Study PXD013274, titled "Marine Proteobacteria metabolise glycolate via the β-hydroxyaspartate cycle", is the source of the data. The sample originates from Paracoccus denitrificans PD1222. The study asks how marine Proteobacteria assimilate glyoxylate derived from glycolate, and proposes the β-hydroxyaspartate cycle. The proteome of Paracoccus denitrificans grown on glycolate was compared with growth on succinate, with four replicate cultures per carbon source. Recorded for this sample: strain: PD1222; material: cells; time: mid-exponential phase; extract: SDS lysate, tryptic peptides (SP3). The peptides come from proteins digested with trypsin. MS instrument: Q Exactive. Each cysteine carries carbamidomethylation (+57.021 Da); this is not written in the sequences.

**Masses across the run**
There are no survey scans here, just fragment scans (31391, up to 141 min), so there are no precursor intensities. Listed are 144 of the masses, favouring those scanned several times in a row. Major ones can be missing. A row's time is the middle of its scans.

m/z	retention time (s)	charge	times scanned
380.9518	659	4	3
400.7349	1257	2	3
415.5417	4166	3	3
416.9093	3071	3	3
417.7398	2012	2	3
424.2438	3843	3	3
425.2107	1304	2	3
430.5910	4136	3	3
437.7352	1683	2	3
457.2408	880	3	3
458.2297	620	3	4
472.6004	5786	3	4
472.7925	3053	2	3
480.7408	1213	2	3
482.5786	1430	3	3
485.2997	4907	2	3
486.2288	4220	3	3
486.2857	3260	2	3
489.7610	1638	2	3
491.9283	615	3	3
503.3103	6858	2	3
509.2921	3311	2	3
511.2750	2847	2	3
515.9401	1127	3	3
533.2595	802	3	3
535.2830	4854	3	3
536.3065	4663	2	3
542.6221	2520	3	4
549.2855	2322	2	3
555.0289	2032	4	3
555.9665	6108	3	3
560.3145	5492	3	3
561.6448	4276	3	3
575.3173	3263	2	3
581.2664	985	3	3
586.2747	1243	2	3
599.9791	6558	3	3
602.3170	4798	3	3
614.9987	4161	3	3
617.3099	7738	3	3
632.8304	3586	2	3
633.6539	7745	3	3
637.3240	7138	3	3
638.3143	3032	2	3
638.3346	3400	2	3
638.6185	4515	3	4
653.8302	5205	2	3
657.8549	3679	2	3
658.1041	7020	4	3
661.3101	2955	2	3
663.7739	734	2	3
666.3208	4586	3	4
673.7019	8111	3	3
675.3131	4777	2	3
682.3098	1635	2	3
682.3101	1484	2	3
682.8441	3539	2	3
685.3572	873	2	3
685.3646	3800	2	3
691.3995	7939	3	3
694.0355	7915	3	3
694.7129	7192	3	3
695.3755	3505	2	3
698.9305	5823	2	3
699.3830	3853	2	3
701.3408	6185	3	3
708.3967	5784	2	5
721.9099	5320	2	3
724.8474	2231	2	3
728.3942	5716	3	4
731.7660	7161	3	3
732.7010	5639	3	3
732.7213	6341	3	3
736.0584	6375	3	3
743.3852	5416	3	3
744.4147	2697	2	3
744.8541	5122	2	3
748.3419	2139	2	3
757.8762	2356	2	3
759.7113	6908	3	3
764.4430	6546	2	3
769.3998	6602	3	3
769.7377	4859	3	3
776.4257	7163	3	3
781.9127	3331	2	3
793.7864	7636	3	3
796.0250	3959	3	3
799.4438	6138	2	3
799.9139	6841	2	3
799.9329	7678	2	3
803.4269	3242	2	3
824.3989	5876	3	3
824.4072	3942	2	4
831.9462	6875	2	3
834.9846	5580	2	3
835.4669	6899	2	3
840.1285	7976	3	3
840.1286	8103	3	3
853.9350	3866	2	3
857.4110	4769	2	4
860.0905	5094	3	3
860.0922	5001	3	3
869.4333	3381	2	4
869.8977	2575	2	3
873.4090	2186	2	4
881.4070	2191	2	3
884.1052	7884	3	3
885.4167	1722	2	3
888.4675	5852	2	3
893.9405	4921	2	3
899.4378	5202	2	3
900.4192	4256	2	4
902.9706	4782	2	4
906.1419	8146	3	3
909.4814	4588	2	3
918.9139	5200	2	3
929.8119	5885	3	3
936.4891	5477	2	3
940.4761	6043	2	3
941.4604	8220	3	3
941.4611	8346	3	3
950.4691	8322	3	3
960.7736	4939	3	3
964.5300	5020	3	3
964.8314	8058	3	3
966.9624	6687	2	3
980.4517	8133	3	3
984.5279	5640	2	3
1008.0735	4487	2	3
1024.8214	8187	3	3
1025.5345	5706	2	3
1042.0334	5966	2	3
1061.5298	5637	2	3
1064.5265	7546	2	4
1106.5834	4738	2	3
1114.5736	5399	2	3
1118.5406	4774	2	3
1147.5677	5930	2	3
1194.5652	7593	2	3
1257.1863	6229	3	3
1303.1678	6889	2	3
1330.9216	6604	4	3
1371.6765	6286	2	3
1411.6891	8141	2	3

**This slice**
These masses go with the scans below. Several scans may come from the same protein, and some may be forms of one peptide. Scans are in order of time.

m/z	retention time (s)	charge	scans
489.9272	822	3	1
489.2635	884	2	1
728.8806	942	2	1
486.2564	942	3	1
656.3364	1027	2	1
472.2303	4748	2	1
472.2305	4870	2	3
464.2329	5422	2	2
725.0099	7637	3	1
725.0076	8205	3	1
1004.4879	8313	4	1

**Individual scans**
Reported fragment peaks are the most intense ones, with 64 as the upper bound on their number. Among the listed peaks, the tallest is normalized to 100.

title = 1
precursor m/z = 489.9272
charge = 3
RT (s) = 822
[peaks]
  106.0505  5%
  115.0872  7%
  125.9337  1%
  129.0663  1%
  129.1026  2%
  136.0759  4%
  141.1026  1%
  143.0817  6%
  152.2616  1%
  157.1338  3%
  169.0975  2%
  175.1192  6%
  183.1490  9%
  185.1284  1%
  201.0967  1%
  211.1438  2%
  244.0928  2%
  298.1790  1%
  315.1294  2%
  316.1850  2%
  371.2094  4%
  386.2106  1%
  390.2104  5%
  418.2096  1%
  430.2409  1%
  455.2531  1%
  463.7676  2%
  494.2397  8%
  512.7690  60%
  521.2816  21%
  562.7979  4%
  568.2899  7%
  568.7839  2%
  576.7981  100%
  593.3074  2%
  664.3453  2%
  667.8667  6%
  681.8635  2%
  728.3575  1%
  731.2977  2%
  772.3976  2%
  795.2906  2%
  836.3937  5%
Shortlist:
1) RTQAQRPADQPLS (confident, 99%)
Assigned peaks: y1 at 106.0505; internal-PA-CO at 141.1026; internal-PA at 169.0975; internal-PL-CO at 183.1490; internal-PL at 211.1438; internal-DQ at 244.0928; y3-H2O at 298.1790; y3 at 316.1850; b6^2 at 371.2094; b3 at 386.2106; b8^2 at 455.2531; b9^2 at 512.7690; b5-NH3 at 568.2899; b10^2 at 576.7981; b12^2 at 681.8635
Probable co-eluting peptide: AAGDAVTAM(ox)R/2 at m/z 489.74, with b2 at 143.0817; y1 at 175.1192; b4 at 315.1294; y4 at 494.2397; y5 at 593.3074; y6 at 664.3453; y8 at 836.3937

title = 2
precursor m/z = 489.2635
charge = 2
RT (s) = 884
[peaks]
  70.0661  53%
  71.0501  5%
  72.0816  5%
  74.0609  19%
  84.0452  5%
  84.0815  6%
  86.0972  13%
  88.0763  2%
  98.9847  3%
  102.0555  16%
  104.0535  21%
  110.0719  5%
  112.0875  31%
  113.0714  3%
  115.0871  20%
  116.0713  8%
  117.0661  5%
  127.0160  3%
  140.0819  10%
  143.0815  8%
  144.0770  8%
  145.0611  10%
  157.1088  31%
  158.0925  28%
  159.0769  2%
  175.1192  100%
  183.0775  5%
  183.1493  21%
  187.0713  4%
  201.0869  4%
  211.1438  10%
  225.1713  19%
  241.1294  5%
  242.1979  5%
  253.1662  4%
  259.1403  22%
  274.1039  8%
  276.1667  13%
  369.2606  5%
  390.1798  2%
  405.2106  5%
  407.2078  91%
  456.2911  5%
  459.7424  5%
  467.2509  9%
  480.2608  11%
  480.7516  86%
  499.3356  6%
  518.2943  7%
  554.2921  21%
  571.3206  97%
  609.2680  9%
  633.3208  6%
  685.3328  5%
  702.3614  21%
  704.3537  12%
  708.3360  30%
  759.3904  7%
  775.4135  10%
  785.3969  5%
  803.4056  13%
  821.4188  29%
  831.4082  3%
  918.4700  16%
Shortlist:
1) RIVSDMTR (confident, 99%)
Assigned peaks: imm. V at 72.0816; imm. T at 74.0609; imm. L/I at 86.0972; imm. M at 104.0535; imm. R-NH3 at 112.0875; y1-H2O at 157.1088; y1-NH3 at 158.0925; y1 at 175.1192; a2 at 242.1979; b2-NH3 at 253.1662; y2-NH3 at 259.1403; y2 at 276.1667; b3 at 369.2606; y3-NH3 at 390.1798; y3 at 407.2078; b4 at 456.2911; p-H2O^2 at 480.2608; p-NH3^2 at 480.7516; b5-NH3 at 554.2921; b5 at 571.3206; y5 at 609.2680; b6-NH3 at 685.3328; b6 at 702.3614; y6 at 708.3360; a7 at 775.4135; b7-H2O at 785.3969; b7 at 803.4056; y7 at 821.4188

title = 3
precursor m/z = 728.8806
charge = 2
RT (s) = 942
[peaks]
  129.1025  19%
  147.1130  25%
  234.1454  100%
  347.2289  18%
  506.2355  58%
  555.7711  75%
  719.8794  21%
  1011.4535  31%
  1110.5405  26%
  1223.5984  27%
Shortlist:
1) RPAEHQYEVISK (fairly confident, 90%)
Assigned peaks: y1-H2O at 129.1025; y1 at 147.1130; y2 at 234.1454; y3 at 347.2289; b8^2 at 506.2355; b9^2 at 555.7711; p-H2O^2 at 719.8794; b8 at 1011.4535; b9 at 1110.5405

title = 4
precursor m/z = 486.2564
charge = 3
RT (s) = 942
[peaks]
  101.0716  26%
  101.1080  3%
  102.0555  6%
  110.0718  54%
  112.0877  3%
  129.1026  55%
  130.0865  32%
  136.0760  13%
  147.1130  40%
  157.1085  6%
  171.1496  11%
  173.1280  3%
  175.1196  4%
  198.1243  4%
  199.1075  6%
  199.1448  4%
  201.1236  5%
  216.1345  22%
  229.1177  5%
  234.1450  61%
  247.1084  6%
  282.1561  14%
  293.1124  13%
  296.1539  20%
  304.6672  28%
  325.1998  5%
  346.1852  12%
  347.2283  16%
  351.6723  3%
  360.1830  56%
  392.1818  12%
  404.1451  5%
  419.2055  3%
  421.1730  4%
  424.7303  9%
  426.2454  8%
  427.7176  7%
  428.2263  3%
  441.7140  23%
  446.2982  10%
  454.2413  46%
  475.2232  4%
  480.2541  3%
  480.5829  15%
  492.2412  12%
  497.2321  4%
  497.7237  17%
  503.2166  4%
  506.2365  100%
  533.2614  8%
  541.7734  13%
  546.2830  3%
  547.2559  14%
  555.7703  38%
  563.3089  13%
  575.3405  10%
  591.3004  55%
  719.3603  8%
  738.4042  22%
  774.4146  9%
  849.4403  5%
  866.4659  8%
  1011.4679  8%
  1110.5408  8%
Same neutral mass as scan 3, at another charge and at about the same time. Recurring here: scan 3's b8, b8^2, b9, b9^2, y1, y2 and y3.
Shortlist:
1) RPAEHQYEVISK (confident, 99%)
Assigned peaks: imm. Q at 101.0716; imm. K at 101.1080; imm. E at 102.0555; imm. H at 110.0718; imm. R-NH3 at 112.0877; y1-H2O at 129.1026; y1-NH3 at 130.0865; imm. Y at 136.0760; y1 at 147.1130; internal-IS-CO at 173.1280; internal-IS at 201.1236; y2-H2O at 216.1345; internal-EV at 229.1177; y2 at 234.1450; internal-YE at 293.1124; b5^2 at 296.1539; b3 at 325.1998; y3 at 347.2283; b6-NH3^2 at 351.6723; b6^2 at 360.1830; internal-YEV at 392.1818; internal-QYE at 421.1730; y7-H2O^2 at 424.7303; a4 at 426.2454; b7^2 at 441.7140; y4 at 446.2982; b4 at 454.2413; p-H2O^3 at 480.2541; p-NH3^3 at 480.5829; b8-H2O^2 at 497.2321; b8-NH3^2 at 497.7237; b8^2 at 506.2365; b9-NH3^2 at 547.2559; b9^2 at 555.7703; a5 at 563.3089; y5 at 575.3405; b5 at 591.3004; b6 at 719.3603; y6 at 738.4042; y7-NH3 at 849.4403; y7 at 866.4659; b8 at 1011.4679; b9 at 1110.5408

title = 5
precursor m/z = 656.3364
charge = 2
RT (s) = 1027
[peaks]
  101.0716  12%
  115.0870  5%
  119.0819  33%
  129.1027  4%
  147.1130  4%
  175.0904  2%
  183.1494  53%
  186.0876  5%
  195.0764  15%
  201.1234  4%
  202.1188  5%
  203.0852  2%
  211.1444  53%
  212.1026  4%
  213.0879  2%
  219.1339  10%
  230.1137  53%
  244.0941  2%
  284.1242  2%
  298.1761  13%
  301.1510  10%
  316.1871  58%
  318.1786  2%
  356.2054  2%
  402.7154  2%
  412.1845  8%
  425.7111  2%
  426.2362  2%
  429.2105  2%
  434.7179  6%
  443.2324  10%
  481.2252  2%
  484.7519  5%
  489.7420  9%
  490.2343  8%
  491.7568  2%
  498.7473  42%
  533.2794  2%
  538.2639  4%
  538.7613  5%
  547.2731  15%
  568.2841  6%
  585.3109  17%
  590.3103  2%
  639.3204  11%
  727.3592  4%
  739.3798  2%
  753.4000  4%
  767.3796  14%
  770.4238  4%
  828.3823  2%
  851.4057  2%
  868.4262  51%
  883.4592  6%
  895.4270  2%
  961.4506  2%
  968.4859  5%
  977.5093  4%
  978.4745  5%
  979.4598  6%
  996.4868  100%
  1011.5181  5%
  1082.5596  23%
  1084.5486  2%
Compared with scan 1, this peptide measures about 156.10 Da lighter. Recurring here: scan 1's y3. Shifted by that mass, divided by the ion's charge: that scan's b3 to 230.1137 (b2 here), b9^2 to 434.7179 (b8^2 here), b10^2 to 498.7473 (b9^2 here).
Shortlist:
1) TQAQRPADQPLS (confident, 99%)
Assigned peaks: imm. Q at 101.0716; internal-PL-CO at 183.1494; y2-H2O at 201.1234; a2 at 202.1188; internal-PL at 211.1444; b2-H2O at 212.1026; b2-NH3 at 213.0879; y2 at 219.1339; b2 at 230.1137; internal-DQ at 244.0941; b3-NH3 at 284.1242; y3-H2O at 298.1761; b3 at 301.1510; y3 at 316.1871; internal-AQR at 356.2054; b4-NH3 at 412.1845; b8-H2O^2 at 425.7111; y4-H2O at 426.2362; b4 at 429.2105; b8^2 at 434.7179; b9-H2O^2 at 489.7420; b9-NH3^2 at 490.2343; b9^2 at 498.7473; b10-H2O^2 at 538.2639; b10-NH3^2 at 538.7613; b10^2 at 547.2731; b5-NH3 at 568.2841; b5 at 585.3109; y7 at 727.3592; b7 at 753.4000; b8-NH3 at 851.4057; b8 at 868.4262; y8 at 883.4592; a9 at 968.4859; b9-H2O at 978.4745; b9-NH3 at 979.4598; b9 at 996.4868; y9 at 1011.5181; y10 at 1082.5596

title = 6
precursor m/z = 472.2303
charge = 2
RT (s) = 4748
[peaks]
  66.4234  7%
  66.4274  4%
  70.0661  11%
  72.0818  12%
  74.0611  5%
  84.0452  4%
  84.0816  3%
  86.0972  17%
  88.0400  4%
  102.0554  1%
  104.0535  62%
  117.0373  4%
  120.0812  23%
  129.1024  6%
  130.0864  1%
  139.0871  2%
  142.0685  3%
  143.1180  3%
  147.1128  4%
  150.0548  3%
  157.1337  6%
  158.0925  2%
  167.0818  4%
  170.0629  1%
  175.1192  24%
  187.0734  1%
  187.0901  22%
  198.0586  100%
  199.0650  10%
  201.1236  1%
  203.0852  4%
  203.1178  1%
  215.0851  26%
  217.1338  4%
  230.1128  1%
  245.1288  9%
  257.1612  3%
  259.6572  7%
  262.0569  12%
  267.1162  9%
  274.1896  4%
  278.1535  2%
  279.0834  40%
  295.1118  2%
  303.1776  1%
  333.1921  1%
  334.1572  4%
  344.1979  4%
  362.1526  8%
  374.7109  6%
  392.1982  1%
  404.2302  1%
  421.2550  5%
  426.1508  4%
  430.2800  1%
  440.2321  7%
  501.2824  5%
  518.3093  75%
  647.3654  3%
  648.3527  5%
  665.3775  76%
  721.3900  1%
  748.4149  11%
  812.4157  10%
Shortlist:
1) MM(ox)FPFVR (confident, 98%)
Assigned peaks: imm. P at 70.0661; imm. V at 72.0818; imm. M at 104.0535; imm. F at 120.0812; y1-NH3 at 158.0925; y1 at 175.1192; b2-CH4SO at 215.0851; internal-FP-CO at 217.1338; internal-FP at 245.1288; y2-NH3 at 257.1612; y4^2 at 259.6572; internal-M(ox)F-CO at 267.1162; y2 at 274.1896; b2 at 279.0834; internal-M(ox)F at 295.1118; y5^2 at 333.1921; internal-PFV at 344.1979; b3-CH4SO at 362.1526; internal-FPF at 392.1982; y3-NH3 at 404.2302; y3 at 421.2550; b3 at 426.1508; p-CH4SO^2 at 440.2321; y4-NH3 at 501.2824; y4 at 518.3093; y5-NH3 at 648.3527; y5 at 665.3775; y6-CH4SO at 748.4149; y6 at 812.4157

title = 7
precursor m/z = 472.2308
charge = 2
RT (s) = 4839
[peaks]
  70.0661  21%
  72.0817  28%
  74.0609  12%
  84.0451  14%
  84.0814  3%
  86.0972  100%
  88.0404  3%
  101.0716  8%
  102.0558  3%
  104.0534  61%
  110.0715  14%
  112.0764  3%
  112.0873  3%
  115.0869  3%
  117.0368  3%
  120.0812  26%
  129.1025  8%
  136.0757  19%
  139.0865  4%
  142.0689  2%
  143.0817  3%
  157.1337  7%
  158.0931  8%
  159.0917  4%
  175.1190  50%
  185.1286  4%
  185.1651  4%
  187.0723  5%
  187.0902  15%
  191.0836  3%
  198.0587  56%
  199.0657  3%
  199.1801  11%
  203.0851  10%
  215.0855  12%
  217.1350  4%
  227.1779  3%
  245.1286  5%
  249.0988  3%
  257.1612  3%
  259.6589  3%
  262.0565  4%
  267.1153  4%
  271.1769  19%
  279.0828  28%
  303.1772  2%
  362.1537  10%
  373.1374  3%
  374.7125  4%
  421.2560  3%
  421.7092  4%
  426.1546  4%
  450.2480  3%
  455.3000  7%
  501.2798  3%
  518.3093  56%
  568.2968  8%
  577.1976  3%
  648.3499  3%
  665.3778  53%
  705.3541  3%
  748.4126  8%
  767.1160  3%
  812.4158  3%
Same precursor as scan 6, but 2 min later. Shared peaks include that scan's b2, b3, y1, y3, y4, y4^2, y5 and y6.
Shortlist:
1) MM(ox)FPFVR (fairly confident, 95%)
2) M(ox)MFPFVR (doubtful, 5%)
Assigned peaks for the leading candidate: imm. P at 70.0661; imm. V at 72.0817; imm. M at 104.0534; imm. R-NH3 at 112.0873; imm. F at 120.0812; y1-NH3 at 158.0931; y1 at 175.1190; b2-CH4SO at 215.0855; internal-FP-CO at 217.1350; internal-FP at 245.1286; y2-NH3 at 257.1612; y4^2 at 259.6589; b2 at 279.0828; b3-CH4SO at 362.1537; y3 at 421.2560; b3 at 426.1546; y4-NH3 at 501.2798; y4 at 518.3093; y5-NH3 at 648.3499; y5 at 665.3778; y6-CH4SO at 748.4126; y6 at 812.4158

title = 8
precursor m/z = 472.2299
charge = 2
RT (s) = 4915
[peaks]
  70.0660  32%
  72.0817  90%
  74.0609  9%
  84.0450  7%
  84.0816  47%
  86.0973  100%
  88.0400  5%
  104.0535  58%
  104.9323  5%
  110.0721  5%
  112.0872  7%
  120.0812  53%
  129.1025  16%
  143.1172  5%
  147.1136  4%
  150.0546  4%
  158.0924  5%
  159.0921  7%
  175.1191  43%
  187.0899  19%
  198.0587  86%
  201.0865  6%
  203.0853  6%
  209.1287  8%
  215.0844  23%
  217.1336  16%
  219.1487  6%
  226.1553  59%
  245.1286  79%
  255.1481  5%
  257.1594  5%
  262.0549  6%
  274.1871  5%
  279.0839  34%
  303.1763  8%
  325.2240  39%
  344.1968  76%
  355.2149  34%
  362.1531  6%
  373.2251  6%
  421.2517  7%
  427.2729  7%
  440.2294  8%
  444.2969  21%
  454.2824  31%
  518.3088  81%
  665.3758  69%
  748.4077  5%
The same precursor as scan 6, but 3 min later. Recurring here: scan 6's b2, y1, y2, y3, y4 and y5.
Shortlist:
1) MM(ox)FPFVR (leaning, 65%)
2) M(ox)MFPFVR (doubtful, 35%)
Assigned peaks for the leading candidate: imm. P at 70.0660; imm. V at 72.0817; imm. M at 104.0535; imm. R-NH3 at 112.0872; imm. F at 120.0812; y1-NH3 at 158.0924; y1 at 175.1191; b2-CH4SO at 215.0844; y2-NH3 at 257.1594; y2 at 274.1871; b2 at 279.0839; internal-PFV at 344.1968; b3-CH4SO at 362.1531; y3 at 421.2517; p-CH4SO^2 at 440.2294; y4 at 518.3088; y5 at 665.3758

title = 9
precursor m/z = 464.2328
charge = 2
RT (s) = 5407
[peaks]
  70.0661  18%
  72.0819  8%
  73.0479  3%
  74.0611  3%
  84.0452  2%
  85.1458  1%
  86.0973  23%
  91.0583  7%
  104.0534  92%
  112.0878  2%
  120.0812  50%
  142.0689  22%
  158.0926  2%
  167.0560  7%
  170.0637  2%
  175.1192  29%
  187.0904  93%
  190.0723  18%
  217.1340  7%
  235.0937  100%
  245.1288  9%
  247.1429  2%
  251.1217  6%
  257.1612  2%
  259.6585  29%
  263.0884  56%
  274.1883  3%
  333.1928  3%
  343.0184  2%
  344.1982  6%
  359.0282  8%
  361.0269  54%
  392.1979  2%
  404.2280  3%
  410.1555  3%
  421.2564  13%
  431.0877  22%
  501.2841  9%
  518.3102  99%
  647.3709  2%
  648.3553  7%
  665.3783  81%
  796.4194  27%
Against scan 6, this peptide measures about 16.00 Da lighter. The peaks in common include scan 6's y1, y2, y3, y4, y4^2, y5 and y5^2. Shifted by that mass: scan 6's b2 to 263.0884, b3 to 410.1555, y6 to 796.4194.
Shortlist:
1) MMFPFVR (confident, 99%)
Assigned peaks: imm. P at 70.0661; imm. V at 72.0819; imm. M at 104.0534; imm. R-NH3 at 112.0878; imm. F at 120.0812; y1-NH3 at 158.0926; y1 at 175.1192; internal-FP-CO at 217.1340; a2 at 235.0937; internal-FP at 245.1288; internal-FV at 247.1429; y2-NH3 at 257.1612; y4^2 at 259.6585; b2 at 263.0884; y2 at 274.1883; y5^2 at 333.1928; internal-PFV at 344.1982; internal-FPF at 392.1979; y3-NH3 at 404.2280; b3 at 410.1555; y3 at 421.2564; y4-NH3 at 501.2841; y4 at 518.3102; y5-NH3 at 648.3553; y5 at 665.3783; y6 at 796.4194

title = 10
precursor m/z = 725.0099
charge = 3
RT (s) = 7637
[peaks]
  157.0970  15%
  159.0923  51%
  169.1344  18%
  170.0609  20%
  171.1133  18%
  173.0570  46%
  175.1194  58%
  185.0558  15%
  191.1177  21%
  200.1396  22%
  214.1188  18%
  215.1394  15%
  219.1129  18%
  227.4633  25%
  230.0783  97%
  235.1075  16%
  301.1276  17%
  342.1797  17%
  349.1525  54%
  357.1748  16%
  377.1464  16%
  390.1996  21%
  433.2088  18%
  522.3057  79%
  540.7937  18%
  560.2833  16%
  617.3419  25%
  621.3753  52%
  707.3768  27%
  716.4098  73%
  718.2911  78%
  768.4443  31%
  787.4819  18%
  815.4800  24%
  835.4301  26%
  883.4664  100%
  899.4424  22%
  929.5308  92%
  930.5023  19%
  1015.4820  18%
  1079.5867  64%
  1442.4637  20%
Shortlist:
1) DGGFPPFNM(ox)DPVDFVALYR (confident, 99%)
Assigned peaks: b2 at 173.0570; y1 at 175.1194; b3 at 230.0783; internal-FPP at 342.1797; a4 at 349.1525; b4 at 377.1464; internal-DFVA at 433.2088; y4 at 522.3057; y5 at 621.3753; internal-PPFNM(ox)D at 718.2911; y6 at 768.4443; y7 at 883.4664; y9 at 1079.5867

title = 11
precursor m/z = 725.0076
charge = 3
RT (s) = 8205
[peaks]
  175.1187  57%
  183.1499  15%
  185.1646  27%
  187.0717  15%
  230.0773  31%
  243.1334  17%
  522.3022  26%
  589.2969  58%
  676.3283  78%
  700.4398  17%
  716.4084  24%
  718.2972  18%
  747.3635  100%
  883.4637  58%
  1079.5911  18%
Same precursor as scan 10, but 9 min later. The peaks in common include scan 10's b3, y1, y4, y7 and y9.
Shortlist:
1) DGGFPPFNM(ox)DPVDFVALYR (fairly confident, 90%)
Assigned peaks: y1 at 175.1187; b3 at 230.0773; y4 at 522.3022; y10-NH3^2 at 589.2969; y7 at 883.4637; y9 at 1079.5911

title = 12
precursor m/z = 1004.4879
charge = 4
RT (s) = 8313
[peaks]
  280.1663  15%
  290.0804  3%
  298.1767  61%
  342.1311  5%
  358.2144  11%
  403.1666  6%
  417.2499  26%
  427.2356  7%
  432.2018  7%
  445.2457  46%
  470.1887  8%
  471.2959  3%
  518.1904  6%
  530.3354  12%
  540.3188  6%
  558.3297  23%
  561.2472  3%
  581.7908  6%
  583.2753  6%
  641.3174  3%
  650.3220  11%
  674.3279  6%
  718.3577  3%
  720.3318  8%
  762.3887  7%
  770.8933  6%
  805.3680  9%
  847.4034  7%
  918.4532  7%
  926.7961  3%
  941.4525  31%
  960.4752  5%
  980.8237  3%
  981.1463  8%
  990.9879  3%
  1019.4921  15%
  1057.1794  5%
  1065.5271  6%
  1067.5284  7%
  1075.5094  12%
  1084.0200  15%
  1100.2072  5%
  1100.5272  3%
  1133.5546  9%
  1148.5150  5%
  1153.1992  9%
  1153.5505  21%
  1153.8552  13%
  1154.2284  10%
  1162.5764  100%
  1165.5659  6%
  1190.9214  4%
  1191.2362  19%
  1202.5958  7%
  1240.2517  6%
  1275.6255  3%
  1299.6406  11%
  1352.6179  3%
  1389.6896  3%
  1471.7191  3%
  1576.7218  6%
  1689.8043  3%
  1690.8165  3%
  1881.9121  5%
Shortlist:
1) SPLFLCELDYGGIFHVEGVPEDQLHPFLMIECPR (confident, 99%)
Assigned peaks: b3-H2O at 280.1663; internal-CE at 290.0804; b3 at 298.1767; internal-PED at 342.1311; internal-PLF at 358.2144; internal-LCE at 403.1666; a4 at 417.2499; b4-H2O at 427.2356; y3 at 432.2018; b4 at 445.2457; internal-PEDQ at 470.1887; internal-PLFL at 471.2959; internal-CELD at 518.1904; a5 at 530.3354; b5-H2O at 540.3188; b5 at 558.3297; y4 at 561.2472; y9^2 at 581.7908; internal-PEDQL at 583.2753; y10-H2O^2 at 641.3174; y10^2 at 650.3220; y5 at 674.3279; b6 at 718.3577; internal-PEDQLH at 720.3318; y12-NH3^2 at 762.3887; y12^2 at 770.8933; y6 at 805.3680; b7 at 847.4034; y7 at 918.4532; y15^2 at 941.4525; b8 at 960.4752; y25^3 at 980.8237; y16^2 at 990.9879; y17^2 at 1019.4921; y8 at 1065.5271; b19^2 at 1067.5284; b9 at 1075.5094; y18^2 at 1084.0200; y19^2 at 1133.5546; y29^3 at 1153.1992; y9 at 1162.5764; y30^3 at 1190.9214; y21^2 at 1275.6255; y10 at 1299.6406; b12 at 1352.6179; y15 at 1881.9121

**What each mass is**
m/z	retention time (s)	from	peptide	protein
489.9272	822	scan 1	RTQAQRPADQPLS	secB
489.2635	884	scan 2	RIVSDMTR	secB
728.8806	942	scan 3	RPAEHQYEVISK	secB
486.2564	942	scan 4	RPAEHQYEVISK	secB
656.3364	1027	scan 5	TQAQRPADQPLS	secB
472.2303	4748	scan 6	MM(ox)FPFVR	secB
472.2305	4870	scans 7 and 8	MM(ox)FPFVR (site uncertain)	secB
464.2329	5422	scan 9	MMFPFVR	secB
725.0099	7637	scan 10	DGGFPPFNM(ox)DPVDFVALYR	secB
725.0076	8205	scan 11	DGGFPPFNM(ox)DPVDFVALYR	secB
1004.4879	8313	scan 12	SPLFLCELDYGGIFHVEGVPEDQLHPFLMIECPR	secB

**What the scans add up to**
- Scans 1, 2, 3, 4, 5, 6, 7, 8, 9, 10, 11 and 12: 7 peptides of Protein-export protein SecB (secB, A1B5S4). These scans cover residues 69-80, 92-159 and 165-177 of its 177 residues.